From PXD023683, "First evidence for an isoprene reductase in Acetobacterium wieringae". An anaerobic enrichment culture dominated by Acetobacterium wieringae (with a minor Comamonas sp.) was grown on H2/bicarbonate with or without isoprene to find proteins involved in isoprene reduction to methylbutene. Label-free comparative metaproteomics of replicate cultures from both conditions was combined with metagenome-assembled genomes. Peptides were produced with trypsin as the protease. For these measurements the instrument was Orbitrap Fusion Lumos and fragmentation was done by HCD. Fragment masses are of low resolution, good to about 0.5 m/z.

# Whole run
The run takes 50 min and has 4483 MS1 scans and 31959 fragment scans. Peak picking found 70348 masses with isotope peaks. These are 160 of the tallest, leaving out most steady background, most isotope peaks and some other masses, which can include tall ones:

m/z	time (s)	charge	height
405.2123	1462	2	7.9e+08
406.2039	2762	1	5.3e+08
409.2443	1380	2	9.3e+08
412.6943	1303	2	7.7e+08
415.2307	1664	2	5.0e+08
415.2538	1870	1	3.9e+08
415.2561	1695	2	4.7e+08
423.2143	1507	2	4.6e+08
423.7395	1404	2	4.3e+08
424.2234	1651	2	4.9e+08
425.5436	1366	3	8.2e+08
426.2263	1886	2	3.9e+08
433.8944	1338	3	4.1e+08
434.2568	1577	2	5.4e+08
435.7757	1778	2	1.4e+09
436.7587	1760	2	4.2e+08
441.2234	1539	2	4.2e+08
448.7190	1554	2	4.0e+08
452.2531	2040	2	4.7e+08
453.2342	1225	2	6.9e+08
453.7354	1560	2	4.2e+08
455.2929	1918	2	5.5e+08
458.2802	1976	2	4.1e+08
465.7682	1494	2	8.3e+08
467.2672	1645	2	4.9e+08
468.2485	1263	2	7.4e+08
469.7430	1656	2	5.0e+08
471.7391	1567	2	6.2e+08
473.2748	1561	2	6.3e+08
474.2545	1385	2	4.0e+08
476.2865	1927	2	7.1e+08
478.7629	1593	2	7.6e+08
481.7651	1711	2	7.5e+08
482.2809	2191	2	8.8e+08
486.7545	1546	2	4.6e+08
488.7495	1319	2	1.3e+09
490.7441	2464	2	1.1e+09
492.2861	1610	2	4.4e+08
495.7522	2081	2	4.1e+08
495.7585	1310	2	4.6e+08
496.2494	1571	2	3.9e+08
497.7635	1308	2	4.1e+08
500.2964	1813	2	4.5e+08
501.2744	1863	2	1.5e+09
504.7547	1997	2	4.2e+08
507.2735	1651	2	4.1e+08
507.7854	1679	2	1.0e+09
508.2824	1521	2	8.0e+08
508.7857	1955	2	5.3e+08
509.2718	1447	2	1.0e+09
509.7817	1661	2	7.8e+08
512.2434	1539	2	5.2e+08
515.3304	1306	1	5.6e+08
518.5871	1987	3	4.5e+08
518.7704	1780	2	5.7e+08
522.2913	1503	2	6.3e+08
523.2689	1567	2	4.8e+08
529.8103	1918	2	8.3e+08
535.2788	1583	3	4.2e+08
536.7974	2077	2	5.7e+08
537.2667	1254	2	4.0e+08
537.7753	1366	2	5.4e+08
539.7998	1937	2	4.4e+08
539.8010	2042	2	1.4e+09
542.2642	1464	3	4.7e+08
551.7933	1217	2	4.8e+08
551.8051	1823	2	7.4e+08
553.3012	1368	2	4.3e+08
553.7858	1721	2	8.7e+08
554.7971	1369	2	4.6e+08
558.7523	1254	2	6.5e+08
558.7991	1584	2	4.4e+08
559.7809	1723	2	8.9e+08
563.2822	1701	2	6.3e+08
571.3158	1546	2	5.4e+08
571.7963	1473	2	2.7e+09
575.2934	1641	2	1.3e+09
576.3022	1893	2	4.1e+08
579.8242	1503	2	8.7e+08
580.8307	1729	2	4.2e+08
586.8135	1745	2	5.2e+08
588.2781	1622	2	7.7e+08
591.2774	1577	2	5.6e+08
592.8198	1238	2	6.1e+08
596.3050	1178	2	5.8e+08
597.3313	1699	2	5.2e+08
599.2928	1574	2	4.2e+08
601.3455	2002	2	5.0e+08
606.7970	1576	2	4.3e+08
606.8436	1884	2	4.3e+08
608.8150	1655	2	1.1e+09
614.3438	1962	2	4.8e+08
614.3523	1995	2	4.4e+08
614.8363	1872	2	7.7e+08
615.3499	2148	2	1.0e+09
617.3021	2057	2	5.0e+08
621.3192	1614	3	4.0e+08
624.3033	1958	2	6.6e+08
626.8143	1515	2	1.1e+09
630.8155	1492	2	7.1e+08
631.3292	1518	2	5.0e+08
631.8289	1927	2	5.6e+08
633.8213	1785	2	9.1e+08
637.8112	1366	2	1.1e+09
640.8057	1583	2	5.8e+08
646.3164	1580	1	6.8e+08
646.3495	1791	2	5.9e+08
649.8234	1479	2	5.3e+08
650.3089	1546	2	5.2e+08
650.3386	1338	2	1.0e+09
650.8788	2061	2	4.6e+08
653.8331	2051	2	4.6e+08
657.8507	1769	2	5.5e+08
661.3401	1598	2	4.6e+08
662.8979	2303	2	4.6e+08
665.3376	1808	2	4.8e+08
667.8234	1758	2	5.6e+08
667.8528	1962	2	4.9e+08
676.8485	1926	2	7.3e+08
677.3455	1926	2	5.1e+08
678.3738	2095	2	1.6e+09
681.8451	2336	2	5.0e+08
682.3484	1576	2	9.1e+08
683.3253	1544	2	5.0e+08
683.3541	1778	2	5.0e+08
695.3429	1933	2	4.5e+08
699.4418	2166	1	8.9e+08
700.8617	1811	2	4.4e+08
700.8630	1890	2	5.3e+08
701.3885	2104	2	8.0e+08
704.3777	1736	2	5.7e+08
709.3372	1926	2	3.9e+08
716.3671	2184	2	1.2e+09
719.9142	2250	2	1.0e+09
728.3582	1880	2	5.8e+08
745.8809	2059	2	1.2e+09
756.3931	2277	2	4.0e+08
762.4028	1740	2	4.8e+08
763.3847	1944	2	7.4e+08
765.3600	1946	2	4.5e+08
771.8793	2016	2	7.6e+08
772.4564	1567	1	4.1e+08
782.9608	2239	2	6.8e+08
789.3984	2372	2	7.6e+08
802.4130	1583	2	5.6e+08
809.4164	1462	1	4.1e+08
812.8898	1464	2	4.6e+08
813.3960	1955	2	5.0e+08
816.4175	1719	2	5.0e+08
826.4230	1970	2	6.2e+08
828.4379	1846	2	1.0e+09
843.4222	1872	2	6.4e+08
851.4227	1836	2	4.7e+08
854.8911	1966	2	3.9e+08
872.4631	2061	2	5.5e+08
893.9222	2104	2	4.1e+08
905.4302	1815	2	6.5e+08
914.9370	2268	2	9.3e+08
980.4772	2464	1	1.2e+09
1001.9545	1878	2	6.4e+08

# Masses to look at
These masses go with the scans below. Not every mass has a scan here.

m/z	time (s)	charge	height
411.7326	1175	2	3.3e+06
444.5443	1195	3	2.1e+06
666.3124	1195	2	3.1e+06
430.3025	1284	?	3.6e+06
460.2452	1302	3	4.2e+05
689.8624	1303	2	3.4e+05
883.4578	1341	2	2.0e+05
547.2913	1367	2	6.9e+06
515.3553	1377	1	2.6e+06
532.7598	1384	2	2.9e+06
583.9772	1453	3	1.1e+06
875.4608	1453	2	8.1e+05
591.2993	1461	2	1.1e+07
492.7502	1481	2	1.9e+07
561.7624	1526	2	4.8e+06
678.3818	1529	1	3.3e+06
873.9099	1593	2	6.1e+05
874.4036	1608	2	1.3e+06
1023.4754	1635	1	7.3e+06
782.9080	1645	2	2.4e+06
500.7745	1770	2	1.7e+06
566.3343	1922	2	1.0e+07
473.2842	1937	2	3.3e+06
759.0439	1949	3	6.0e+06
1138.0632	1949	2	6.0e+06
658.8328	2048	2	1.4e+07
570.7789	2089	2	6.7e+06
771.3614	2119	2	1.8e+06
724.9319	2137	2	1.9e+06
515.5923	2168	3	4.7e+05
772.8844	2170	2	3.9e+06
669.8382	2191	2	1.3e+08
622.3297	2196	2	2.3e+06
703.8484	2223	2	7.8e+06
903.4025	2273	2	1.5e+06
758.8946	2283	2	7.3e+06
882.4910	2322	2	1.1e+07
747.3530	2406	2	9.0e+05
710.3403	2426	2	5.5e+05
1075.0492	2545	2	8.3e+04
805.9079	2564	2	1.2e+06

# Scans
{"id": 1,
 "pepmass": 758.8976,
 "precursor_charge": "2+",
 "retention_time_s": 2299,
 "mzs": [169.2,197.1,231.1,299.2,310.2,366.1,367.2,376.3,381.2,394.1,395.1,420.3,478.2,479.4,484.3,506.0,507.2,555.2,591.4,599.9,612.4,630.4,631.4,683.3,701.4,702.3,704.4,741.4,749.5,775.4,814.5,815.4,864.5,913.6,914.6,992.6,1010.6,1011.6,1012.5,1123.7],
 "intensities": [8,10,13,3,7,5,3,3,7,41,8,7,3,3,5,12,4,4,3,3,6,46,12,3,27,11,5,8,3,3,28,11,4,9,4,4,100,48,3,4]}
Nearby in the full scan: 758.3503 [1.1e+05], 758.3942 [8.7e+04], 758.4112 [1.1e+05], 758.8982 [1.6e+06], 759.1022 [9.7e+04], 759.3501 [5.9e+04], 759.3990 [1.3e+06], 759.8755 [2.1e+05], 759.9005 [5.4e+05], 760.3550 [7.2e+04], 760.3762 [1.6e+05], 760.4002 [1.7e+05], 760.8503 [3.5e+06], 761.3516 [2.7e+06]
Candidates, best first:
1) DDYLPVIAPIGTDK, probability 0.99
Peaks accounted for: 420.3 [y4] | 630.4 [y6 +PI] | 701.4 [y7 +A] | 814.5 [y8 +I] | 913.6 [y9 +V] | 1010.6 [y10 +P] | 506.0 [y10++] | 1123.7 [y11 +L] | 231.1 [b2 +DD] | 394.1 [b3 +Y] | 612.4 [y6-H2O] | 683.3 [y7-H2O] | 992.6 [y10-H2O] | 366.1 [a3] | 395.1 [b3 M+1] | 631.4 [y6 M+1] | 702.3 [y7 M+1] | 815.4 [y8 M+1] | 914.6 [y9 M+1] | 1011.6 [y10 M+1]

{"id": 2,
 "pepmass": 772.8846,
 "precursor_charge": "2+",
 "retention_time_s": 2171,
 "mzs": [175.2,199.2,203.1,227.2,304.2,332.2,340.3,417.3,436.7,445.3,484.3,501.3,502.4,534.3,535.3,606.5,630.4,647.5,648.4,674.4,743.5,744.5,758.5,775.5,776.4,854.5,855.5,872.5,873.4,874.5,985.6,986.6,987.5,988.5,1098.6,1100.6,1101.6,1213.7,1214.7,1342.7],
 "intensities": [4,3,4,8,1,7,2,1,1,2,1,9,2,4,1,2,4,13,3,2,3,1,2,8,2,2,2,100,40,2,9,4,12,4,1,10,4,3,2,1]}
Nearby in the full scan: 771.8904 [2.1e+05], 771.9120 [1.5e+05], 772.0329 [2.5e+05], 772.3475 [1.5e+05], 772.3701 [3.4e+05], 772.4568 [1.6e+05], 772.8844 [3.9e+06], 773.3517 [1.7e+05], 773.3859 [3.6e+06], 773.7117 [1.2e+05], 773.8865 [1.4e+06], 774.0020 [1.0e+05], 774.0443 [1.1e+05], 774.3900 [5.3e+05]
Candidates, best first:
1) AMEIIDELEPTQR, probability 0.99
Peaks accounted for: 501.3 [y4] | 630.4 [y5 +E] | 743.5 [y6 +L] | 872.5 [y7 +E] | 987.5 [y8 +D] | 1100.6 [y9 +I] | 1213.7 [y10 +I] | 203.1 [b2 +AM] | 332.2 [b3 +E] | 445.3 [b4 +I] | 854.5 [y7-H2O] | 855.5 [y7-NH3] | 304.2 [a3] | 502.4 [y4 M+1] | 744.5 [y6 M+1] | 873.4 [y7 M+1] | 988.5 [y8 M+1] | 1101.6 [y9 M+1]

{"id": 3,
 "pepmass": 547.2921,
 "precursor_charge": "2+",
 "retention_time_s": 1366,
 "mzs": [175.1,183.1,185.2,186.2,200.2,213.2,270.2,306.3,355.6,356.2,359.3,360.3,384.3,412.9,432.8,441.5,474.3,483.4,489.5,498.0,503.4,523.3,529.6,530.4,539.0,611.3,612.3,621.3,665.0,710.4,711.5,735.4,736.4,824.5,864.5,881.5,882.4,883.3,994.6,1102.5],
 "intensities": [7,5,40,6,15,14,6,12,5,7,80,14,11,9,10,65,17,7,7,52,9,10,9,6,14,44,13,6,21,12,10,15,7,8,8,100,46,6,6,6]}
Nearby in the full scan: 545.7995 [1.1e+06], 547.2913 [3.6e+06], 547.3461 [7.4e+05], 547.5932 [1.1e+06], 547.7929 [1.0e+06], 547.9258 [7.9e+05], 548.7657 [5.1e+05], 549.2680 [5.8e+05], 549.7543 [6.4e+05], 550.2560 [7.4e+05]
Candidates, best first:
1) VIGNVHDPSR, probability 0.99
Peaks accounted for: 175.1 [y1 +R] | 359.3 [y3 +PS] | 474.3 [y4 +D] | 611.3 [y5 +H] | 306.3 [y5++] | 710.4 [y6 +V] | 355.6 [y6++] | 824.5 [y7 +N] | 412.9 [y7++] | 881.5 [y8 +G] | 441.5 [y8++] | 994.6 [y9 +I] | 498.0 [y9++] | 213.2 [b2 +VI] | 270.2 [b3 +G] | 384.3 [b4 +N] | 483.4 [b5 +V] | 735.4 [b7 +HD] | 864.5 [y8-NH3] | 185.2 [a2] | 356.2 [a4] | 360.3 [y3 M+1] | 612.3 [y5 M+1] | 736.4 [b7 M+1] | 882.4 [y8 M+1]

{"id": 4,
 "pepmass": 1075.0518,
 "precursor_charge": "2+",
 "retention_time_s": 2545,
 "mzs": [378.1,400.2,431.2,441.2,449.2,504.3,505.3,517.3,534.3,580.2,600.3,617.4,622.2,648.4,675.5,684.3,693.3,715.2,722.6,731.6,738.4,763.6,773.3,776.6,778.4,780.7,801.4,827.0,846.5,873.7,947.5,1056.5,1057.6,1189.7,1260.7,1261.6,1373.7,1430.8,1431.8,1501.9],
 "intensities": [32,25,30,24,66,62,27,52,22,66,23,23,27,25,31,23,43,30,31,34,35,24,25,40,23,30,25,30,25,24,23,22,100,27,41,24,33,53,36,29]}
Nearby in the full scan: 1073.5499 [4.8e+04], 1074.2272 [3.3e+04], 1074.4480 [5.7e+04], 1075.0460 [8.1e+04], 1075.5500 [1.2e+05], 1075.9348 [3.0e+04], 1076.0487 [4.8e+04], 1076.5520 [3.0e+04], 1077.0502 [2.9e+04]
Candidates, best first:
1) MVNATMAGLAELTTVEEVAAK, probability 0.90
Peaks accounted for: 846.5 [y8] | 947.5 [y9 +T] | 1189.7 [y11 +EL] | 1260.7 [y12 +A] | 1373.7 [y13 +L] | 1430.8 [y14 +G] | 1501.9 [y15 +A] | 648.4 [b6] | 776.6 [b8 +AG] | 517.3 [b5 or y5] | 1261.6 [y12 M+1] | 1431.8 [y14 M+1]

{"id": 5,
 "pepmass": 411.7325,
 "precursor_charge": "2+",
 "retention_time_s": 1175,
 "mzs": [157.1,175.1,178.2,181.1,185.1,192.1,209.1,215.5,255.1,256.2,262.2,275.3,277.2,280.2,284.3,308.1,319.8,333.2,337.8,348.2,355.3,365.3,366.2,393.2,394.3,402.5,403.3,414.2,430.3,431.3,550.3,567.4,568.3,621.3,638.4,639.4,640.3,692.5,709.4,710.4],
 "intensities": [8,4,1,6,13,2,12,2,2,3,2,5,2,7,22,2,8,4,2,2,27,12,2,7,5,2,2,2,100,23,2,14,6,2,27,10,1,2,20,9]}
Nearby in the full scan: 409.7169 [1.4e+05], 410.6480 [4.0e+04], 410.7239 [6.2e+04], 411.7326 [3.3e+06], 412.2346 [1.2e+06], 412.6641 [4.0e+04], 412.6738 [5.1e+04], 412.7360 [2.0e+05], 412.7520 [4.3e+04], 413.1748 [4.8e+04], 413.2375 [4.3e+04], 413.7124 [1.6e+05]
Candidates, best first:
1) IAAHPGTR, probability 0.99
Peaks accounted for: 175.1 [y1 +R] | 333.2 [y3 +GT] | 430.3 [y4 +P] | 567.4 [y5 +H] | 284.3 [y5++] | 638.4 [y6 +A] | 319.8 [y6++] | 709.4 [y7 +A] | 355.3 [y7++] | 185.1 [b2 +IA] | 256.2 [b3 +A] | 393.2 [b4 +H] | 275.3 [y5-H2O++] | 365.3 [a4] | 157.1 [y1-H2O or a2] | 431.3 [y4 M+1] | 568.3 [y5 M+1] | 639.4 [y6 M+1] | 710.4 [y7 M+1]

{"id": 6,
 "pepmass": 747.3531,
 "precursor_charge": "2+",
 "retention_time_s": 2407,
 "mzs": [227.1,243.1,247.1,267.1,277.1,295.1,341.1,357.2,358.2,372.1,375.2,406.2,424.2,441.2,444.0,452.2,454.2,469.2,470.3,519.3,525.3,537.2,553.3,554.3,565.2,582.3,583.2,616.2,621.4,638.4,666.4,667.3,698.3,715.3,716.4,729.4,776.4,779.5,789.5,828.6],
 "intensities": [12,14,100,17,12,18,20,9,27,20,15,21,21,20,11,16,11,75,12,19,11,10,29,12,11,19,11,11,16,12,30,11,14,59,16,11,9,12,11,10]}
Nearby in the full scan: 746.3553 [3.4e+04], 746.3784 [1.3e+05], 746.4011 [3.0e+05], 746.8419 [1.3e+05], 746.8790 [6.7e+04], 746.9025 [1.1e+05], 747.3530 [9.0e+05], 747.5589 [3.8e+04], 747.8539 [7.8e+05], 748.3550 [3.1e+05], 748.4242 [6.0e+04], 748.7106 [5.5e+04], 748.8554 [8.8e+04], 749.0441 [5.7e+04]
Candidates, best first:
1) FFEEILPENQPM, probability 0.99
Peaks accounted for: 247.1 [y2 +PM] | 375.2 [y3 +Q] | 715.3 [y6 +PEN] | 295.1 [b2 +FF] | 424.2 [b3 +E] | 553.3 [b4 +E] | 666.4 [b5 +I] | 779.5 [b6 +L] | 357.2 [y3-H2O] | 358.2 [y3-NH3] | 698.3 [y6-NH3] | 277.1 [b2-H2O] | 406.2 [b3-H2O] | 267.1 [a2] | 525.3 [a4] | 638.4 [a5] | 554.3 [b4 M+1] | 667.3 [b5 M+1] | 716.4 [y6 M+1]

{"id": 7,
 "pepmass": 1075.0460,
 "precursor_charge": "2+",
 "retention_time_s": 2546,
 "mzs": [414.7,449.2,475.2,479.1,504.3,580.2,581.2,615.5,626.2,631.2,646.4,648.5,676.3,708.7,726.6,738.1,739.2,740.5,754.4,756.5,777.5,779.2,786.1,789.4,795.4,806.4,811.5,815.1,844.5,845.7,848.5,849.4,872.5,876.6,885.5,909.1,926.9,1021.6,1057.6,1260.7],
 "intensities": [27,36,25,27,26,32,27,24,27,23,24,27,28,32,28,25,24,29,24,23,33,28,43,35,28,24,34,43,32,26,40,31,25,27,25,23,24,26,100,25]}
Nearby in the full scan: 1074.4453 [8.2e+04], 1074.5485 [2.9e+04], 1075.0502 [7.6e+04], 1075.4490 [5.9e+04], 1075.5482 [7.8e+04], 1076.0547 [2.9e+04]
Candidates, best first: unassigned

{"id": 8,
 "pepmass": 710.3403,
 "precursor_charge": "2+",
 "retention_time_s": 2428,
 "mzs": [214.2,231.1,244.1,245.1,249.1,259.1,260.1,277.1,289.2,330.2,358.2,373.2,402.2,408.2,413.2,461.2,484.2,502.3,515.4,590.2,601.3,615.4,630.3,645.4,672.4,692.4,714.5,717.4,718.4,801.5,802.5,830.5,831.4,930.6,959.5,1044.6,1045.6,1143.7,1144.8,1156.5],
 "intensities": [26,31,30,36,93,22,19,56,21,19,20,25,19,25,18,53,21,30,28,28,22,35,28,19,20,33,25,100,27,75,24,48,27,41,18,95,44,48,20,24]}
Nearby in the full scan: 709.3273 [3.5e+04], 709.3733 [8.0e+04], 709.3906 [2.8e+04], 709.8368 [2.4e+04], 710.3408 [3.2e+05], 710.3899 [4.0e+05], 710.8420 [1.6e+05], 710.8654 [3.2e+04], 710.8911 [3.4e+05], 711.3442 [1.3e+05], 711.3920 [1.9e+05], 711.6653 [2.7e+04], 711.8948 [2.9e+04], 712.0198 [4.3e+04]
Candidates, best first:
1) [Gln->pyro-Glu]-QAYDELSDLINR, probability 0.98
Peaks accounted for: 289.2 [y2 +NR] | 402.2 [y3 +I] | 515.4 [y4 +L] | 630.3 [y5 +D] | 717.4 [y6 +S] | 830.5 [y7 +L] | 959.5 [y8 +E] | 461.2 [b4] | 590.2 [b5 +E] | 718.4 [y6 M+1] | 831.4 [y7 M+1]

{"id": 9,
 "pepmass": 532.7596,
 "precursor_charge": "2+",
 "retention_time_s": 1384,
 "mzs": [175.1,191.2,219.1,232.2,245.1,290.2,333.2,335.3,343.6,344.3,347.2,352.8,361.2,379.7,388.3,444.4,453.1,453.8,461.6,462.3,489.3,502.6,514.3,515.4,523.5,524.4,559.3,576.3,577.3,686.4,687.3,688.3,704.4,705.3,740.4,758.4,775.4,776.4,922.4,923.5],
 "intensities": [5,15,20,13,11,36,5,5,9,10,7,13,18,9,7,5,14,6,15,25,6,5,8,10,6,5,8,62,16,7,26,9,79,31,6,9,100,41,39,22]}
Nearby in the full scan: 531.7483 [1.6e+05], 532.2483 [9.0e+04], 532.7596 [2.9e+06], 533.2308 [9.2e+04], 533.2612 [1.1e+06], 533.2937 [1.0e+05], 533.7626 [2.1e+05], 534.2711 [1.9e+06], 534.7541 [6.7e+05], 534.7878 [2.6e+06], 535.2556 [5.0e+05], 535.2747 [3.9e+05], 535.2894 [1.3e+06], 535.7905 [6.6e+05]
Candidates, best first:
1) AAFAQNTEGR, probability 0.99
Peaks accounted for: 175.1 [y1 +R] | 232.2 [y2 +G] | 462.3 [y4 +TE] | 576.3 [y5 +N] | 704.4 [y6 +Q] | 352.8 [y6++] | 775.4 [y7 +A] | 388.3 [y7++] | 922.4 [y8 +F] | 461.6 [y8++] | 290.2 [b3 +AAF] | 489.3 [b5 +AQ] | 559.3 [y5-NH3] | 758.4 [y7-NH3] | 333.2 [a4] | 361.2 [y3 or b4] | 687.3 [b7-NH3 or y6-NH3] | 577.3 [y5 M+1] | 705.3 [y6 M+1] | 776.4 [y7 M+1] | 923.5 [y8 M+1]

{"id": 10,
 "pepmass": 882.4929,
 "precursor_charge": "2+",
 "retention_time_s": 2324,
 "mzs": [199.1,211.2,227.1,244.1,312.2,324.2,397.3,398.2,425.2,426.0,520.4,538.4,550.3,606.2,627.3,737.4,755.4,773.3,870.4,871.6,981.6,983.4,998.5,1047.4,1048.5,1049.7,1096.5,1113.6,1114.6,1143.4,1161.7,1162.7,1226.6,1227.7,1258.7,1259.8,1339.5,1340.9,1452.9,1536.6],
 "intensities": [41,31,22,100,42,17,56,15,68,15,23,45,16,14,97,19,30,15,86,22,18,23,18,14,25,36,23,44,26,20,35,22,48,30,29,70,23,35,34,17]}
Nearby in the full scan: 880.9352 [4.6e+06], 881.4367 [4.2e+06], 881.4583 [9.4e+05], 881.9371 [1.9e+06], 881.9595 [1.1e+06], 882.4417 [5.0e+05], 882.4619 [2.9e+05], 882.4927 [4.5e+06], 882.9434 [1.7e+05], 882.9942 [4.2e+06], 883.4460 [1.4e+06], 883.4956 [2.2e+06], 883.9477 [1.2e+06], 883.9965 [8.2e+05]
Candidates, best first:
1) TPILLLDQPTAELDPK, probability 0.99
Peaks accounted for: 244.1 [y2 +PK] | 773.3 [y7] | 870.4 [y8 +P] | 998.5 [y9 +Q] | 1113.6 [y10 +D] | 1226.6 [y11 +L] | 1339.5 [y12 +L] | 1452.9 [y13 +L] | 199.1 [b2 +TP] | 312.2 [b3 +I] | 425.2 [b4 +L] | 538.4 [b5 +L] | 227.1 [y2-NH3] | 755.4 [y7-H2O] | 981.6 [y9-NH3] | 1096.5 [y10-NH3] | 520.4 [b5-H2O] | 397.3 [a4] | 1114.6 [y10 M+1] | 1227.7 [y11 M+1]

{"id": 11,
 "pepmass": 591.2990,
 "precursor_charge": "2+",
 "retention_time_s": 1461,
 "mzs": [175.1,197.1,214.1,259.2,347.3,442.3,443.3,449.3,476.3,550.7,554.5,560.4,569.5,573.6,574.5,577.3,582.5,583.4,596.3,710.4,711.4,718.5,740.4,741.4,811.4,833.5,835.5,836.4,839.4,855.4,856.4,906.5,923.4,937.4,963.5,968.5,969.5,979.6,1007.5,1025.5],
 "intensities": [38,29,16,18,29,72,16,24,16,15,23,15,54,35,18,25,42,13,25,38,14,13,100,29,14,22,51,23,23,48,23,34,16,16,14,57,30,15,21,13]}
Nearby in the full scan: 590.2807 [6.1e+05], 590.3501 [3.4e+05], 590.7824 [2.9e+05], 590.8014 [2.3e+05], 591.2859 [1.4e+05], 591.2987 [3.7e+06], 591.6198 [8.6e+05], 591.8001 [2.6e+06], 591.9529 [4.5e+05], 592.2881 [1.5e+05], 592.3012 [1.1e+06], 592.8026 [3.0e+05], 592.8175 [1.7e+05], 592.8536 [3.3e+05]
Candidates, best first:
1) GRLDYTEATR, probability 0.99
Peaks accounted for: 175.1 [y1 +R] | 347.3 [y3 +AT] | 476.3 [y4 +E] | 577.3 [y5 +T] | 740.4 [y6 +Y] | 855.4 [y7 +D] | 968.5 [y8 +L] | 214.1 [b2 +GR] | 442.3 [b4 +LD] | 835.5 [b7 +YTE] | 906.5 [b8 +A] | 1007.5 [b9 +T] | 259.2 [y2-NH3] | 560.4 [y5-NH3] | 197.1 [b2-NH3] | 582.5 [precursor-H2O++] | 443.3 [b4 M+1] | 741.4 [y6 M+1] | 836.4 [b7 M+1] | 856.4 [y7 M+1] | 969.5 [y8 M+1]

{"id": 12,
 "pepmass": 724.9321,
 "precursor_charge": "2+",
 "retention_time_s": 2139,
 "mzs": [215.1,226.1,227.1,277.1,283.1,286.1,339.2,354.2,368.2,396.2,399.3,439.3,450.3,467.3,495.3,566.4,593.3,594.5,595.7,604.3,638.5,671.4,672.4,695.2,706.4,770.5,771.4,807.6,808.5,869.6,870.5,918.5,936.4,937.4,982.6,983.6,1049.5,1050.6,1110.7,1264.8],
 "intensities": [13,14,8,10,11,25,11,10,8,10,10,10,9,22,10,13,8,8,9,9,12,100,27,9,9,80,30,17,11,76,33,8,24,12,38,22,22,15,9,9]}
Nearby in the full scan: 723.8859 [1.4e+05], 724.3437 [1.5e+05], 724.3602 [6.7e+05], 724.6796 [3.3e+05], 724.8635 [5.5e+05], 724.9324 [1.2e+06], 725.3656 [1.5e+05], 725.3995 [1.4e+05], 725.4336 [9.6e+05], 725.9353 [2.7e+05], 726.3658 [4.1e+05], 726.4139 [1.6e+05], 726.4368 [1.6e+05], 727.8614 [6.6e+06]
Candidates, best first:
1) IAGPQLVVPITNAR, probability 0.99
Peaks accounted for: 671.4 [y6] | 770.5 [y7 +V] | 869.6 [y8 +V] | 982.6 [y9 +L] | 1110.7 [y10 +Q] | 1264.8 [y12 +GP] | 339.2 [b4] | 467.3 [b5 +Q] | 450.3 [b5-NH3] | 439.3 [a5] | 672.4 [y6 M+1] | 771.4 [y7 M+1] | 870.5 [y8 M+1] | 983.6 [y9 M+1]

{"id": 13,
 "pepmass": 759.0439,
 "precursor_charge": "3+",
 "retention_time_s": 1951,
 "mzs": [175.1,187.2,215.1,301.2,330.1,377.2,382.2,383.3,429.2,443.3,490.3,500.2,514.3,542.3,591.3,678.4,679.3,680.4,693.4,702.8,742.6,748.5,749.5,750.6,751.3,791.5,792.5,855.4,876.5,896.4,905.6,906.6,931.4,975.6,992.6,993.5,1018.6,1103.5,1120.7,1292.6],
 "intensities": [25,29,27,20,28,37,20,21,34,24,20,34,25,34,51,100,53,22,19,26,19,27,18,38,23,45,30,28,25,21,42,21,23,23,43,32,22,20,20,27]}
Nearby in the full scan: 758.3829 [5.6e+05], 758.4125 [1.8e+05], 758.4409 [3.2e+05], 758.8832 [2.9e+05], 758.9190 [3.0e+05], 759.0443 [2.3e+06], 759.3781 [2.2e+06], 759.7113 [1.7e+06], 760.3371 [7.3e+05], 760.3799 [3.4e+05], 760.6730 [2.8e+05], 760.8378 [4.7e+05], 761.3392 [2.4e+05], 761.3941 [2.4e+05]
Candidates, best first:
1) ITLDVQNAQGDQSNLSTISDR, probability 0.99
Peaks accounted for: 175.1 [y1 +R] | 377.2 [y3 +SD] | 490.3 [y4 +I] | 591.3 [y5 +T] | 678.4 [y6 +S] | 791.5 [y7 +L] | 905.6 [y8 +N] | 992.6 [y9 +S] | 1120.7 [y10 +Q] | 1292.6 [y12 +GD] | 215.1 [b2 +IT] | 443.3 [b4 +LD] | 542.3 [b5 +V] | 855.4 [b8 +QNA] | 1103.5 [y10-NH3] | 187.2 [a2] | 514.3 [a5] | 679.3 [y6 M+1] | 792.5 [y7 M+1] | 906.6 [y8 M+1]

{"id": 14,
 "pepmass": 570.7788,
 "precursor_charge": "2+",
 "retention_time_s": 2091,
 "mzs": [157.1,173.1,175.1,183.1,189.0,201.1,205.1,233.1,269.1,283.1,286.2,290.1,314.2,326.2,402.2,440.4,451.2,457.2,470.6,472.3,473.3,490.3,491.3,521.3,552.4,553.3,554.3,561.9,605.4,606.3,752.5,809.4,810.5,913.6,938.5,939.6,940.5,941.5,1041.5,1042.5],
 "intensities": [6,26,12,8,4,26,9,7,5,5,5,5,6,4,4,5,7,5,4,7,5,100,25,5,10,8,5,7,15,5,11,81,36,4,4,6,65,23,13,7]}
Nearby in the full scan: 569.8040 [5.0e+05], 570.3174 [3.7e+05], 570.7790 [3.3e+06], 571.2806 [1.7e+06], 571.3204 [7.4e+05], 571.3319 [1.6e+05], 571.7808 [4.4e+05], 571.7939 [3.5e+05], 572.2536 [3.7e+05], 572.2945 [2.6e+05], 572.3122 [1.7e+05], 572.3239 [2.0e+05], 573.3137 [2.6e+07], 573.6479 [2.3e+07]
Candidates, best first:
1) VTMGFDPAFR, probability 0.99
Peaks accounted for: 175.1 [y1 +R] | 490.3 [y4 +PAF] | 605.4 [y5 +D] | 752.5 [y6 +F] | 809.4 [y7 +G] | 940.5 [y8 +M] | 1041.5 [y9 +T] | 521.3 [y9++] | 201.1 [b2 +VT] | 157.1 [y1-H2O] | 472.3 [y4-H2O] | 183.1 [b2-H2O] | 314.2 [b3-H2O] | 173.1 [a2] | 938.5 [a9] | 561.9 [precursor-H2O++] | 491.3 [y4 M+1] | 606.3 [y5 M+1] | 810.5 [y7 M+1] | 941.5 [y8 M+1] | 1042.5 [y9 M+1]

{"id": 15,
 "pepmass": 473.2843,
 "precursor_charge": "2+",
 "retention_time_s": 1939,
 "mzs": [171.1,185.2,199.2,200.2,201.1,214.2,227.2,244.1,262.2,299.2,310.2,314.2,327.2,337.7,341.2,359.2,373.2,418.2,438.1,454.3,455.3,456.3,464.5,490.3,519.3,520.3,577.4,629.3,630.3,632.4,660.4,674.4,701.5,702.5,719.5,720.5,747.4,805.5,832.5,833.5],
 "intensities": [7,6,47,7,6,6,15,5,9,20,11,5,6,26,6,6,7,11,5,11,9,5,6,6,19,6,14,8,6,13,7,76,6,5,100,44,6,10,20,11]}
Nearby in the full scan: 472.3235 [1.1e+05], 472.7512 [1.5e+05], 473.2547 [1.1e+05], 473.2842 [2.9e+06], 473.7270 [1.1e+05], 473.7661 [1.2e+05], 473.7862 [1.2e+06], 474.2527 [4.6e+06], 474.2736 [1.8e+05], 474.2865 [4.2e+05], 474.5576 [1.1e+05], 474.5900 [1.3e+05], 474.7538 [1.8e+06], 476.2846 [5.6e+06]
Candidates, best first:
1) LLSLTGVDK, probability 0.99
Peaks accounted for: 262.2 [y2 +DK] | 418.2 [y4 +GV] | 519.3 [y5 +T] | 632.4 [y6 +L] | 719.5 [y7 +S] | 832.5 [y8 +L] | 227.2 [b2 +LL] | 314.2 [b3 +S] | 244.1 [y2-H2O] | 701.5 [y7-H2O] | 199.2 [a2] | 520.3 [y5 M+1] | 720.5 [y7 M+1] | 833.5 [y8 M+1]

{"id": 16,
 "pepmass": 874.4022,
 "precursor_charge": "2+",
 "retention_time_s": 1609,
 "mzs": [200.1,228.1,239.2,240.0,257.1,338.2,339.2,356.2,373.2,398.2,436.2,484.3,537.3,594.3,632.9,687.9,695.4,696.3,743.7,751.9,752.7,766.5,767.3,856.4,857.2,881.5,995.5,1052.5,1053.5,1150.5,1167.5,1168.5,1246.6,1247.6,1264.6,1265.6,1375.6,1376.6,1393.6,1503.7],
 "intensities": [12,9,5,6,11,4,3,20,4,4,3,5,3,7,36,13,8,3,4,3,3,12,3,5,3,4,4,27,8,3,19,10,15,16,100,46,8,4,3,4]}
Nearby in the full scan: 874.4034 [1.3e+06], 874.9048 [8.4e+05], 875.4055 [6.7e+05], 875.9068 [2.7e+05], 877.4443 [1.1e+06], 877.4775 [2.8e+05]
Candidates, best first:
1) NLQQPN[Deamidated]GNDATGTFNR, probability 0.98
Peaks accounted for: 436.2 [y3 +FNR] | 537.3 [y4 +T] | 594.3 [y5 +G] | 695.4 [y6 +T] | 766.5 [y7 +A] | 881.5 [y8 +D] | 995.5 [y9 +N] | 1052.5 [y10 +G] | 1167.5 [y11 +N[Deamidated]] | 1264.6 [y12 +P] | 632.9 [y12++] | 228.1 [b2 +NL] | 356.2 [b3 +Q] | 484.3 [b4 +Q] | 1053.5 [b10] | 1150.5 [y11-NH3] | 1246.6 [y12-H2O] | 1247.6 [y12-NH3] | 1375.6 [y13-NH3] | 687.9 [y13-H2O++] | 1503.7 [y14-NH3] | 751.9 [y14-H2O++] | 338.2 [b3-H2O] | 200.1 [a2] | 767.3 [y7 M+1] | 1168.5 [y11 M+1] | 1265.6 [y12 M+1] | 1376.6 [y13-NH3 M+1]

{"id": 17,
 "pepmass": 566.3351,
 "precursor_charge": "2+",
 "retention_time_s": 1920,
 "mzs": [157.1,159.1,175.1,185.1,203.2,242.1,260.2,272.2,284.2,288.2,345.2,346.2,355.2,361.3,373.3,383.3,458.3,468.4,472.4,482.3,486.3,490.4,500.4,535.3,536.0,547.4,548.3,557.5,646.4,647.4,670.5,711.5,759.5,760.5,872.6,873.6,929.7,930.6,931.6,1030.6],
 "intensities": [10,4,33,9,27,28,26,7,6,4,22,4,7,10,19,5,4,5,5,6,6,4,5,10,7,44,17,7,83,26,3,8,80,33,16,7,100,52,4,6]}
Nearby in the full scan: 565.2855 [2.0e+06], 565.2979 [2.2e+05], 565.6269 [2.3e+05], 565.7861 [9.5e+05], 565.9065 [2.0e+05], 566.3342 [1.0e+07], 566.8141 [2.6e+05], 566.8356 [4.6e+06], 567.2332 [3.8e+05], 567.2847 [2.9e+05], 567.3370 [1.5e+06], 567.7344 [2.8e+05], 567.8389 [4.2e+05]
Candidates, best first:
1) TTGLIVGETIK, probability 0.99
Peaks accounted for: 361.3 [y3 +TIK] | 490.4 [y4 +E] | 547.4 [y5 +G] | 646.4 [y6 +V] | 759.5 [y7 +I] | 872.6 [y8 +L] | 929.7 [y9 +G] | 1030.6 [y10 +T] | 203.2 [b2 +TT] | 373.3 [b4 +GL] | 486.3 [b5 +I] | 472.4 [y4-H2O] | 185.1 [b2-H2O] | 242.1 [b3-H2O] | 355.2 [b4-H2O] | 468.4 [b5-H2O] | 175.1 [a2] | 345.2 [a4] | 458.3 [a5] | 260.2 [b3 or y2] | 548.3 [y5 M+1] | 647.4 [y6 M+1] | 760.5 [y7 M+1] | 873.6 [y8 M+1] | 930.6 [y9 M+1]

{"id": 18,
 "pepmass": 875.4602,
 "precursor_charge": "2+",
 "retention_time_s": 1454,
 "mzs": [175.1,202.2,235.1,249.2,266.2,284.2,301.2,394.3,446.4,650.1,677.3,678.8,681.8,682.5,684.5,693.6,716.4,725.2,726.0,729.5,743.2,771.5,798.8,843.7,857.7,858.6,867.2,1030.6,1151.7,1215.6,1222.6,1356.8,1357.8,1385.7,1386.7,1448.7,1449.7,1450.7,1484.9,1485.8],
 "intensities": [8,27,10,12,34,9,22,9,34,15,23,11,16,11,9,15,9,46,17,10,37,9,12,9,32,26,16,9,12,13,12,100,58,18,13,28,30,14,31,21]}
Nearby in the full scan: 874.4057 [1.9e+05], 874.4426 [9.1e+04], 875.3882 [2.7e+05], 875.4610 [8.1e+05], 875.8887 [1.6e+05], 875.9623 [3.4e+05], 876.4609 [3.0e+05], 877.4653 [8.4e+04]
Candidates, best first:
1) HQKPTQQMQQGGIIR, probability 0.90
Peaks accounted for: 175.1 [y1 +R] | 771.5 [y7] | 1030.6 [y9 +QM] | 1356.8 [y12 +PTQ] | 678.8 [y12++] | 1484.9 [y13 +K] | 743.2 [y13++] | 266.2 [b2 +HQ] | 394.3 [b3 +K] | 249.2 [b2-NH3] | 1357.8 [y12 M+1] | 1485.8 [y13 M+1]

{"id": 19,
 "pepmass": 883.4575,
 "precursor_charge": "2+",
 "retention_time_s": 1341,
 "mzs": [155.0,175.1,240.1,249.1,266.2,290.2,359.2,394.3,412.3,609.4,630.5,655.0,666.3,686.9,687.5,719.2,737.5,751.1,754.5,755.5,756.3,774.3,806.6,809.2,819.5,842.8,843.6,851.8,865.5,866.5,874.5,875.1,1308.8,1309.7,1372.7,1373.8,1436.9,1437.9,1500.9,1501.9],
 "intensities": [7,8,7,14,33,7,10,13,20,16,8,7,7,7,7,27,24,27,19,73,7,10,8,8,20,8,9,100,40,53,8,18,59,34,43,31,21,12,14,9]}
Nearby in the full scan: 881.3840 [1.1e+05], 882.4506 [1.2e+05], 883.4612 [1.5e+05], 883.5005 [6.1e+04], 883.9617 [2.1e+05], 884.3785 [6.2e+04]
Relative to scan 18, the neutral mass is about 15.99 Da heavier. The peaks in common include that scan's b2, b3 and y1. Shifted by that mass, divided by the ion's charge: that scan's y12 to 1372.7, y12++ to 686.9, y13 to 1500.9, y13++ to 751.1.
Candidates, best first:
1) HQKPTQQM[Oxidation]QQGGIIR, probability 0.90
Peaks accounted for: 175.1 [y1 +R] | 1372.7 [y12] | 686.9 [y12++] | 1500.9 [y13 +K] | 751.1 [y13++] | 266.2 [b2 +HQ] | 394.3 [b3 +K] | 1308.8 [b11] | 655.0 [b11++] | 754.5 [y7-NH3] | 249.1 [b2-NH3] | 874.5 [precursor-H2O++] | 1309.7 [b11 M+1] | 1373.8 [y12 M+1] | 1501.9 [y13 M+1]

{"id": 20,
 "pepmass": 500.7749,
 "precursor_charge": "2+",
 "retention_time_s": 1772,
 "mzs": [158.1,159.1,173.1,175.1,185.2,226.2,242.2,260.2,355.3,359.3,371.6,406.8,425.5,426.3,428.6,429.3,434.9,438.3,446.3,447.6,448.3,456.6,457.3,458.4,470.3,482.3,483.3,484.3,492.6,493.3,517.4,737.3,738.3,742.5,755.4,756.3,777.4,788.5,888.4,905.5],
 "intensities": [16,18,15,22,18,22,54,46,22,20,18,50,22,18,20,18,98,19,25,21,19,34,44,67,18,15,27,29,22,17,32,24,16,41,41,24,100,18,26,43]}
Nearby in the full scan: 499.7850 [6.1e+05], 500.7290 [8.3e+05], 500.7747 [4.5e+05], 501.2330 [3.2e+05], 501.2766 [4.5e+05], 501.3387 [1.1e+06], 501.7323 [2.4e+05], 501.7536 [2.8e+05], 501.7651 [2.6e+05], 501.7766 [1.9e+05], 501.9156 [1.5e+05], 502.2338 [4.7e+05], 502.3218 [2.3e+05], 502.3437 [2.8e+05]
Candidates, best first:
1) ESGPLALSAR, probability 0.60
Peaks accounted for: 175.1 [y1 +R] | 446.3 [y4 +LSA] | 517.4 [y5 +A] | 484.3 [b5] | 755.4 [b8 +ALS] | 158.1 [y1-NH3] | 429.3 [y4-NH3] | 737.3 [b8-H2O] | 756.3 [b8 M+1]

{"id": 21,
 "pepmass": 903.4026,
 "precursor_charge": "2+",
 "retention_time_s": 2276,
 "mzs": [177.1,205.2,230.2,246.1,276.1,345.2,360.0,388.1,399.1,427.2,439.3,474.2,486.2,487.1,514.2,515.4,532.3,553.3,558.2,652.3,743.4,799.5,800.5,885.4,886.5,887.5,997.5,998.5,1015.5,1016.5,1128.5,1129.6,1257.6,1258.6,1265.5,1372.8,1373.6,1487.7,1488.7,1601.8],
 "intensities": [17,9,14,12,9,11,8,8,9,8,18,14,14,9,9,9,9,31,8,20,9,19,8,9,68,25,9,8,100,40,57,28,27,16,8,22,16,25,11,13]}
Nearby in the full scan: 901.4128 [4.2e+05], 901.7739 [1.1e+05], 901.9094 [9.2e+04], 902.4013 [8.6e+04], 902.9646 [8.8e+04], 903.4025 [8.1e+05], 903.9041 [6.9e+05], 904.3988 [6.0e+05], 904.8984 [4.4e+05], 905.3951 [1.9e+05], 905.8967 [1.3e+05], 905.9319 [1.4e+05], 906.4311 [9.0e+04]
Candidates, best first:
1) GFNDDEIESFVNYTR, probability 0.99
Peaks accounted for: 276.1 [y2 +TR] | 439.3 [y3 +Y] | 553.3 [y4 +N] | 652.3 [y5 +V] | 799.5 [y6 +F] | 886.5 [y7 +S] | 1015.5 [y8 +E] | 1128.5 [y9 +I] | 1257.6 [y10 +E] | 1372.8 [y11 +D] | 1487.7 [y12 +D] | 1601.8 [y13 +N] | 205.2 [b2 +GF] | 997.5 [y8-H2O] | 532.3 [b5-NH3] | 177.1 [a2] | 800.5 [y6 M+1] | 887.5 [y7 M+1] | 1016.5 [y8 M+1] | 1129.6 [y9 M+1] | 1258.6 [y10 M+1] | 1373.6 [y11 M+1] | 1488.7 [y12 M+1]

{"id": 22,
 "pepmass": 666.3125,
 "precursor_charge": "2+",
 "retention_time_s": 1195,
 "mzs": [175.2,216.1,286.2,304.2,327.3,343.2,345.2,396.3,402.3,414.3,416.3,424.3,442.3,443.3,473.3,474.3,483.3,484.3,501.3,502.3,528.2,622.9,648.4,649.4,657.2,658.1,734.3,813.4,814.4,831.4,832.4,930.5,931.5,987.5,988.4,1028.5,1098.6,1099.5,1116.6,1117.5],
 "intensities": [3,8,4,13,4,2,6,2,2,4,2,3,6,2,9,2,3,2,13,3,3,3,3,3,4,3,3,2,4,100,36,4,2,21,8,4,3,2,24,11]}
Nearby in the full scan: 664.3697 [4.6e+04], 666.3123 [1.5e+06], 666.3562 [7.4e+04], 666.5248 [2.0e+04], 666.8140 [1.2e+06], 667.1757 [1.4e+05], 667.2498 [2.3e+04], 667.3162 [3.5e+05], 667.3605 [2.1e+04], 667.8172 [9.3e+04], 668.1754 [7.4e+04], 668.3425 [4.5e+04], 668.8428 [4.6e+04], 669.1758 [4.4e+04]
Candidates, best first:
1) SKEGVPSNNDER, probability 0.99
Peaks accounted for: 175.2 [y1 +R] | 304.2 [y2 +E] | 734.3 [y6] | 831.4 [y7 +P] | 416.3 [y7++] | 930.5 [y8 +V] | 987.5 [y9 +G] | 1116.6 [y10 +E] | 622.9 [y11++ +K] | 216.1 [b2 +SK] | 345.2 [b3 +E] | 402.3 [b4 +G] | 501.3 [b5 +V] | 343.2 [b7++ +PS] | 1028.5 [b10 +NND] | 286.2 [y2-H2O] | 813.4 [y7-H2O] | 814.4 [y7-NH3] | 1098.6 [y10-H2O] | 327.3 [b3-H2O] | 483.3 [b5-H2O] | 473.3 [a5] | 502.3 [b5 M+1] | 832.4 [y7 M+1] | 931.5 [y8 M+1] | 988.4 [y9 M+1] | 1117.5 [y10 M+1]

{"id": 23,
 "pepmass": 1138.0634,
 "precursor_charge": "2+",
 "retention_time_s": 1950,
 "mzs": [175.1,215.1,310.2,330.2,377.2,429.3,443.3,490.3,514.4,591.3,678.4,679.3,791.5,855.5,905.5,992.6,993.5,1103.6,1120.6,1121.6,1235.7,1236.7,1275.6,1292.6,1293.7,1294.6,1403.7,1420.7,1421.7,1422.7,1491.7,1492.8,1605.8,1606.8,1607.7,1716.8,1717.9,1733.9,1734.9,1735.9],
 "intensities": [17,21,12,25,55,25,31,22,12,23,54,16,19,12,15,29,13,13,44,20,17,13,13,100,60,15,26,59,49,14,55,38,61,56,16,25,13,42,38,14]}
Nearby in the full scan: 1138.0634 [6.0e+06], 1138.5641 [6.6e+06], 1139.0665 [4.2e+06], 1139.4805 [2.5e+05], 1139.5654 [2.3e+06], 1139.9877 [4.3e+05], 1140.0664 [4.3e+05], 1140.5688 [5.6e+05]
The same neutral mass as scan 13, in a different charge state and at about the same time. Shared peaks include that scan's y4, y5, y6, y7, y8, y9, y10 and y12.
Candidates, best first:
1) ITLDVQNAQGDQSNLSTISDR, probability 0.99
Peaks accounted for: 175.1 [y1 +R] | 377.2 [y3 +SD] | 490.3 [y4 +I] | 591.3 [y5 +T] | 678.4 [y6 +S] | 791.5 [y7 +L] | 905.5 [y8 +N] | 992.6 [y9 +S] | 1120.6 [y10 +Q] | 1235.7 [y11 +D] | 1292.6 [y12 +G] | 1420.7 [y13 +Q] | 1491.7 [y14 +A] | 1605.8 [y15 +N] | 1733.9 [y16 +Q] | 215.1 [b2 +IT] | 443.3 [b4 +LD] | 855.5 [b8] | 1103.6 [y10-NH3] | 1275.6 [y12-NH3] | 1403.7 [y13-NH3] | 1716.8 [y16-NH3] | 310.2 [b3-H2O] | 514.4 [a5] | 679.3 [y6 M+1] | 993.5 [y9 M+1] | 1121.6 [y10 M+1] | 1236.7 [y11 M+1] | 1293.7 [y12 M+1] | 1421.7 [y13 M+1] | 1492.8 [y14 M+1] | 1606.8 [y15 M+1] | 1717.9 [y16-NH3 M+1] | 1734.9 [y16 M+1]

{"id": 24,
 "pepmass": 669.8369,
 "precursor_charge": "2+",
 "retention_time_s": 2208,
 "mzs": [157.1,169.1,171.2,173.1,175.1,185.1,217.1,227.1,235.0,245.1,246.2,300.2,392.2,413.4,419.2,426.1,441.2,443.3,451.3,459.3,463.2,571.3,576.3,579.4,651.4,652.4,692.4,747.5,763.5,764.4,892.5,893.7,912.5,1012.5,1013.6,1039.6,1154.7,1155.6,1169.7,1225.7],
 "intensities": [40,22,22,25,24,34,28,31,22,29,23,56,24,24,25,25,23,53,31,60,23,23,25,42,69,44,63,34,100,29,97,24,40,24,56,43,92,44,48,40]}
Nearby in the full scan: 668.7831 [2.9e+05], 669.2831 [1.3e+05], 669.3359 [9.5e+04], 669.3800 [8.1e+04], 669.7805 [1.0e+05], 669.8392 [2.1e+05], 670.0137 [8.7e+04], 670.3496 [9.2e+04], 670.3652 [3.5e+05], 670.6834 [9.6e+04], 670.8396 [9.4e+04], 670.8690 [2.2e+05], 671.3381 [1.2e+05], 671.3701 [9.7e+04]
Candidates, best first:
1) LADFEAIQEFR, probability 0.99
Peaks accounted for: 175.1 [y1 +R] | 451.3 [y3 +EF] | 579.4 [y4 +Q] | 692.4 [y5 +I] | 763.5 [y6 +A] | 892.5 [y7 +E] | 1039.6 [y8 +F] | 1154.7 [y9 +D] | 1225.7 [y10 +A] | 185.1 [b2 +LA] | 300.2 [b3 +D] | 576.3 [b5 +FE] | 419.2 [a4] | 157.1 [a2 or y1-H2O] | 764.4 [y6 M+1] | 893.7 [y7 M+1] | 1155.6 [y9 M+1]

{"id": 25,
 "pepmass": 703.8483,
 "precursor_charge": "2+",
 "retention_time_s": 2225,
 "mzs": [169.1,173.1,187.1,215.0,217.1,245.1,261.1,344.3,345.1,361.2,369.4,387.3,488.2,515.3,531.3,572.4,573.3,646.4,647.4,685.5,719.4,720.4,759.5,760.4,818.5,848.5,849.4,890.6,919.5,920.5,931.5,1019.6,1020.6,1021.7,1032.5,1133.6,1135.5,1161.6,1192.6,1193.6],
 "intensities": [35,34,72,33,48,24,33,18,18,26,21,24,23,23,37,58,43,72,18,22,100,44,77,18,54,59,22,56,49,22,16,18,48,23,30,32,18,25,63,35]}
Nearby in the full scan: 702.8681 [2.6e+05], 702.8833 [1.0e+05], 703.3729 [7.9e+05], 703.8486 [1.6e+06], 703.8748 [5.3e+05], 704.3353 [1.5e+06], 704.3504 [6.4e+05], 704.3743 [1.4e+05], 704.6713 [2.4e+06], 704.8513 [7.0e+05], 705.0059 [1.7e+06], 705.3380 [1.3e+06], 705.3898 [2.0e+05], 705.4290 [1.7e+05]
Candidates, best first:
1) DVGDTAEFGGLLGR, probability 0.99
Peaks accounted for: 345.1 [y3 +LGR] | 515.3 [y5 +GL] | 572.4 [y6 +G] | 719.4 [y7 +F] | 848.5 [y8 +E] | 919.5 [y9 +A] | 1020.6 [y10 +T] | 1135.5 [y11 +D] | 1192.6 [y12 +G] | 646.4 [y13++ +V] | 215.0 [b2 +DV] | 387.3 [b4 +GD] | 488.2 [b5 +T] | 931.5 [b10-H2O] | 187.1 [a2] | 720.4 [y7 M+1] | 849.4 [y8 M+1] | 920.5 [y9 M+1] | 1021.7 [y10 M+1] | 1193.6 [y12 M+1]

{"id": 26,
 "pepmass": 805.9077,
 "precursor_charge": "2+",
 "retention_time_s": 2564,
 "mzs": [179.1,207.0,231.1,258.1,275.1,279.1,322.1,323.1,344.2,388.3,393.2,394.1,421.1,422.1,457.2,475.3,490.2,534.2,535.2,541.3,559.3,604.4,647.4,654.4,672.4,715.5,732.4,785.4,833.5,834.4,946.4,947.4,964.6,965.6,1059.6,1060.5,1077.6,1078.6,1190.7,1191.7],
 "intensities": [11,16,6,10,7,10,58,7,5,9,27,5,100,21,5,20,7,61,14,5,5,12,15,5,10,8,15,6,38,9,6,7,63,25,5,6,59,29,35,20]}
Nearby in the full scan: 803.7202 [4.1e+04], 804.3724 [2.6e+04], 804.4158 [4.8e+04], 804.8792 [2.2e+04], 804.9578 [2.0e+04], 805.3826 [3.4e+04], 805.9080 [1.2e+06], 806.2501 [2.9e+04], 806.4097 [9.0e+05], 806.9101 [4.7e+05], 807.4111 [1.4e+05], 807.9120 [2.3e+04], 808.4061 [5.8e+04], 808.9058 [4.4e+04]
Candidates, best first:
1) [Carbamyl]-YDVLIMTQESLQK, probability 0.90
Peaks accounted for: 275.1 [y2 +QK] | 388.3 [y3 +L] | 475.3 [y4 +S] | 604.4 [y5 +E] | 732.4 [y6 +Q] | 833.5 [y7 +T] | 964.6 [y8 +M] | 1077.6 [y9 +I] | 1190.7 [y10 +L] | 207.0 [b1 +[Carbamyl]-Y] | 322.1 [b2 +D] | 421.1 [b3 +V] | 534.2 [b4 +L] | 647.4 [b5 +I] | 258.1 [y2-NH3] | 457.2 [y4-H2O] | 715.5 [y6-NH3] | 946.4 [y8-H2O] | 947.4 [y8-NH3] | 1059.6 [y9-H2O] | 1060.5 [y9-NH3] | 179.1 [a1] | 393.2 [a3] | 422.1 [b3 M+1] | 535.2 [b4 M+1] | 834.4 [y7 M+1] | 965.6 [y8 M+1] | 1078.6 [y9 M+1] | 1191.7 [y10 M+1]

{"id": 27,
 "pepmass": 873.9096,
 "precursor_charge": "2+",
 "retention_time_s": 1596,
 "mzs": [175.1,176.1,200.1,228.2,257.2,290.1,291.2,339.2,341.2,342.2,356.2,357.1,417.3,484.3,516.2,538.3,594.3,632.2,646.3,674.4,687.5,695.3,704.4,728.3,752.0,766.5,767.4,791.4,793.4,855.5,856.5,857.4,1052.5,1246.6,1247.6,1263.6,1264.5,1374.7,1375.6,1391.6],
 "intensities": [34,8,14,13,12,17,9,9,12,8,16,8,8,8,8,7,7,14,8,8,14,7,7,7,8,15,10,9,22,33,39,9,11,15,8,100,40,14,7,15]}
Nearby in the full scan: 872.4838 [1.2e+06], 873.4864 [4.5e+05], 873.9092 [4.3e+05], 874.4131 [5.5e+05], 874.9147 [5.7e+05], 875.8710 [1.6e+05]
Relative to scan 16, the neutral mass is about 0.99 Da lighter. The peaks in common include scan 16's b2, b3, b4, y5 and y7.
Candidates, best first:
1) NLQQPNGNDATGTFNR, probability 0.99
Peaks accounted for: 175.1 [y1 +R] | 594.3 [y5] | 766.5 [y7 +AT] | 1263.6 [y12] | 632.2 [y12++] | 1391.6 [y13 +Q] | 228.2 [b2 +NL] | 356.2 [b3 +Q] | 484.3 [b4 +Q] | 1246.6 [y12-NH3] | 1374.7 [y13-NH3] | 687.5 [y13-H2O++] | 339.2 [b3-NH3] | 200.1 [a2] | 1052.5 [y10 or b10] | 1247.6 [y12-NH3 M+1] | 1264.5 [y12 M+1] | 1375.6 [y13-NH3 M+1]

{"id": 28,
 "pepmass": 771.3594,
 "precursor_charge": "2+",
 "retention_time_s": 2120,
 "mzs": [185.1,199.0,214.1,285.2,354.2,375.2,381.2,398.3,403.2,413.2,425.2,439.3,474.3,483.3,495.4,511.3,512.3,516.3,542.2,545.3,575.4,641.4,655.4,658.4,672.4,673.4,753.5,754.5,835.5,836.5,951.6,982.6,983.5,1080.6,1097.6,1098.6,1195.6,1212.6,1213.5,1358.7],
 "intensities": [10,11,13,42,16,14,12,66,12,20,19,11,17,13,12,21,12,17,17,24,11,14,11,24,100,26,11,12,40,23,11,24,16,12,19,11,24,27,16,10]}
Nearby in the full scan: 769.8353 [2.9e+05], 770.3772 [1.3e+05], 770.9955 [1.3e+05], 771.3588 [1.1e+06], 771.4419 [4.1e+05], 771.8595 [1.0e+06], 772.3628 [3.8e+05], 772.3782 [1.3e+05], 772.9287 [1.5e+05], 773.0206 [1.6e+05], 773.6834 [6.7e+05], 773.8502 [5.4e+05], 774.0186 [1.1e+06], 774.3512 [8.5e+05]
Candidates, best first:
1) ESLDDFYPGETLR, probability 0.99
Peaks accounted for: 575.4 [y5] | 672.4 [y6 +P] | 835.5 [y7 +Y] | 982.6 [y8 +F] | 1097.6 [y9 +D] | 1212.6 [y10 +D] | 655.4 [y6-NH3] | 1080.6 [y9-NH3] | 1195.6 [y10-NH3] | 199.0 [b2-H2O] | 542.2 [b5-H2O] | 673.4 [y6 M+1] | 836.5 [y7 M+1] | 983.5 [y8 M+1] | 1098.6 [y9 M+1] | 1213.5 [y10 M+1]

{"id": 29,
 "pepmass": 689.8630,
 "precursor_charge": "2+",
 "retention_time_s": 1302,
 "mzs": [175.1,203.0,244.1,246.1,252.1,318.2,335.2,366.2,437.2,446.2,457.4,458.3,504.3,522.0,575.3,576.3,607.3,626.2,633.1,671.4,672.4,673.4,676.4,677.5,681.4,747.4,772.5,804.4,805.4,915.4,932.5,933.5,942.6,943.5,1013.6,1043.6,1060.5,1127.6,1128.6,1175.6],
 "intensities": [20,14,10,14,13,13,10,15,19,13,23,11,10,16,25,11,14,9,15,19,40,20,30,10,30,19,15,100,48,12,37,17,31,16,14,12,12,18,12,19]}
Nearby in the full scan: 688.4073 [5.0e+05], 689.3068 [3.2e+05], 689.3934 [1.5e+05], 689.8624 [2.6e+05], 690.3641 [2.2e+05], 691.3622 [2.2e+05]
Candidates, best first:
1) GGHNAGIVSEPGRK, probability 0.99
Peaks accounted for: 457.4 [y4] | 673.4 [y6 +SE] | 772.5 [y7 +V] | 942.6 [y9 +GI] | 1013.6 [y10 +A] | 1127.6 [y11 +N] | 633.1 [y12++ +H] | 252.1 [b3 +GGH] | 366.2 [b4 +N] | 437.2 [b5 +A] | 607.3 [b7 +GI] | 943.5 [y9 M+1] | 1128.6 [y11 M+1]

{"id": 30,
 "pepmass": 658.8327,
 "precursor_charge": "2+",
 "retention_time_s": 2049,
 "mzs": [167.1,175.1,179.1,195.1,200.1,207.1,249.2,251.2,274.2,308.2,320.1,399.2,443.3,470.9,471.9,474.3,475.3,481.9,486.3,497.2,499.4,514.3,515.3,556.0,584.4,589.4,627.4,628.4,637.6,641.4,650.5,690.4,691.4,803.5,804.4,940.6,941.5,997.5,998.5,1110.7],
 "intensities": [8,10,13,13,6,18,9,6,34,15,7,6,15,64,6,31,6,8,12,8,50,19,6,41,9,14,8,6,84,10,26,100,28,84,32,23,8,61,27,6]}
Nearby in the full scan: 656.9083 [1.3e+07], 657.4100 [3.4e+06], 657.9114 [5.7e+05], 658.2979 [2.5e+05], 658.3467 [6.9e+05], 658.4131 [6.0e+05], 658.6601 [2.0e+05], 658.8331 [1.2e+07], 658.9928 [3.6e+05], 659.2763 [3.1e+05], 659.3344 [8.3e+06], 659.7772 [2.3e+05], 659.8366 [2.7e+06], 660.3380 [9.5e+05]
Candidates, best first:
1) [Carbamyl]-YLGHITDAEVR, probability 0.85
Peaks accounted for: 175.1 [y1 +R] | 274.2 [y2 +V] | 474.3 [y4 +AE] | 589.4 [y5 +D] | 690.4 [y6 +T] | 803.5 [y7 +I] | 940.6 [y8 +H] | 470.9 [y8++] | 997.5 [y9 +G] | 499.4 [y9++] | 1110.7 [y10 +L] | 556.0 [y10++] | 207.1 [b1 +[Carbamyl]-Y] | 320.1 [b2 +L] | 514.3 [b4 +GH] | 627.4 [b5 +I] | 497.2 [b4-NH3] | 179.1 [a1] | 486.3 [a4] | 475.3 [y4 M+1] | 515.3 [b4 M+1] | 691.4 [y6 M+1] | 804.4 [y7 M+1] | 941.5 [y8 M+1] | 998.5 [y9 M+1]

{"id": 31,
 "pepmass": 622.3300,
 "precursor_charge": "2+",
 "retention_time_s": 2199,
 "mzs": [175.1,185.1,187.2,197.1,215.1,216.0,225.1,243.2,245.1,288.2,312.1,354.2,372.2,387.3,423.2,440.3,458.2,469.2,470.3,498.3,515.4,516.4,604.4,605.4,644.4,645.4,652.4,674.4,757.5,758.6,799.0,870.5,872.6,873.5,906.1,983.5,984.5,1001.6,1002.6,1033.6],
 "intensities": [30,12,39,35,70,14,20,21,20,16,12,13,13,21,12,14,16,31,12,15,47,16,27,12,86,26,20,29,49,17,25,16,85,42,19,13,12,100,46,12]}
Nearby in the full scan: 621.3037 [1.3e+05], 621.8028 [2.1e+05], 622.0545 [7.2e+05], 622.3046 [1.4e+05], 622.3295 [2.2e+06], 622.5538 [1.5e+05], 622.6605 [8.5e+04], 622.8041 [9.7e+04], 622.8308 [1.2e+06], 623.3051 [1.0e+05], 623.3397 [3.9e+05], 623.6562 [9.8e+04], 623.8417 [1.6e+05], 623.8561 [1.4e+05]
Candidates, best first:
1) ELEDLEQVLR, probability 0.99
Peaks accounted for: 175.1 [y1 +R] | 288.2 [y2 +L] | 387.3 [y3 +V] | 515.4 [y4 +Q] | 644.4 [y5 +E] | 757.5 [y6 +L] | 872.6 [y7 +D] | 1001.6 [y8 +E] | 243.2 [b2 +EL] | 372.2 [b3 +E] | 498.3 [y4-NH3] | 983.5 [y8-H2O] | 225.1 [b2-H2O] | 354.2 [b3-H2O] | 469.2 [b4-H2O] | 215.1 [a2] | 470.3 [b4-H2O M+1] | 516.4 [y4 M+1] | 645.4 [y5 M+1] | 758.6 [y6 M+1] | 873.5 [y7 M+1] | 1002.6 [y8 M+1]

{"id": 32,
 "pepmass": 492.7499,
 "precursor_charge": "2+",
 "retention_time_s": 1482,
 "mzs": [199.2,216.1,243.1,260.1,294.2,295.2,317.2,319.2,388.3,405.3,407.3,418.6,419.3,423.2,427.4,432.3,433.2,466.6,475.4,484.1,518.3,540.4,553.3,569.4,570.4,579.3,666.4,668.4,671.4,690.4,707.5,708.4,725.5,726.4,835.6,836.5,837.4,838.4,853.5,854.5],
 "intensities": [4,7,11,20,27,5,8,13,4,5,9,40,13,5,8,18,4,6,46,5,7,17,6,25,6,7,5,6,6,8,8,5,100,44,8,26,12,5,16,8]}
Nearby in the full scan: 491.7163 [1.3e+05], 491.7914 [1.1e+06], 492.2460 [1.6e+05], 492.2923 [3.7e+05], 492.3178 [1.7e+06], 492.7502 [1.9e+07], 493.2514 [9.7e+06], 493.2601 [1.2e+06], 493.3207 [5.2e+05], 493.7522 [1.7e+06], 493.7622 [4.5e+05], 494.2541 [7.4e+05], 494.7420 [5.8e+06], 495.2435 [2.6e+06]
Candidates, best first:
1) MQGVHIGDK, probability 0.99
Peaks accounted for: 319.2 [y3 +GDK] | 432.3 [y4 +I] | 569.4 [y5 +H] | 668.4 [y6 +V] | 725.5 [y7 +G] | 853.5 [y8 +Q] | 427.4 [y8++] | 260.1 [b2 +MQ] | 317.2 [b3 +G] | 553.3 [b5 +VH] | 666.4 [b6 +I] | 838.4 [b8 +GD] | 707.5 [y7-H2O] | 835.6 [y8-H2O] | 836.5 [y8-NH3] | 243.1 [b2-NH3] | 388.3 [a4] | 433.2 [y4 M+1] | 570.4 [y5 M+1] | 726.4 [y7 M+1] | 837.4 [y8-NH3 M+1] | 854.5 [y8 M+1]

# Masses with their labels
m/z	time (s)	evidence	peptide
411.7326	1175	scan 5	IAAHPGTR
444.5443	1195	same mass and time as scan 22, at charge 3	SKEGVPSNNDER
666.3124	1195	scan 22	SKEGVPSNNDER
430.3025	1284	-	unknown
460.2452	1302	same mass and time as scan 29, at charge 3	GGHNAGIVSEPGRK
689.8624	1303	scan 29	GGHNAGIVSEPGRK
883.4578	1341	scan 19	HQKPTQQM[Oxidation]QQGGIIR
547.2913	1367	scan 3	VIGNVHDPSR
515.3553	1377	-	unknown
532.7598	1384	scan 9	AAFAQNTEGR
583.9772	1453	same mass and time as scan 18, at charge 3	HQKPTQQMQQGGIIR
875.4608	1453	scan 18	HQKPTQQMQQGGIIR
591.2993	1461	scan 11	GRLDYTEATR
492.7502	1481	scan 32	MQGVHIGDK
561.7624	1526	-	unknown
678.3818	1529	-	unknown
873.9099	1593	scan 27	NLQQPNGNDATGTFNR
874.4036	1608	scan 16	NLQQPN[Deamidated]GNDATGTFNR
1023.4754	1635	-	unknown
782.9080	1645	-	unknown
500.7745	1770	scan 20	ESGPLALSAR (uncertain)
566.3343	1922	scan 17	TTGLIVGETIK
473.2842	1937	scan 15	LLSLTGVDK
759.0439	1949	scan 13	ITLDVQNAQGDQSNLSTISDR
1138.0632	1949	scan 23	ITLDVQNAQGDQSNLSTISDR
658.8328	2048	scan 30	[Carbamyl]-YLGHITDAEVR
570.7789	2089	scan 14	VTMGFDPAFR
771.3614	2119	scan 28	ESLDDFYPGETLR
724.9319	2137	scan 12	IAGPQLVVPITNAR
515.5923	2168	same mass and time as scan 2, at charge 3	AMEIIDELEPTQR
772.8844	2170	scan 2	AMEIIDELEPTQR
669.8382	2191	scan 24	LADFEAIQEFR
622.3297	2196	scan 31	ELEDLEQVLR
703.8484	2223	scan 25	DVGDTAEFGGLLGR
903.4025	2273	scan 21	GFNDDEIESFVNYTR
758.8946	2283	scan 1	DDYLPVIAPIGTDK
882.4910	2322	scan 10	TPILLLDQPTAELDPK
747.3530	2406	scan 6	FFEEILPENQPM
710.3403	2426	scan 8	[Gln->pyro-Glu]-QAYDELSDLINR
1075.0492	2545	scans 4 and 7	MVNATMAGLAELTTVEEVAAK
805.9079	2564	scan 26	[Carbamyl]-YDVLIMTQESLQK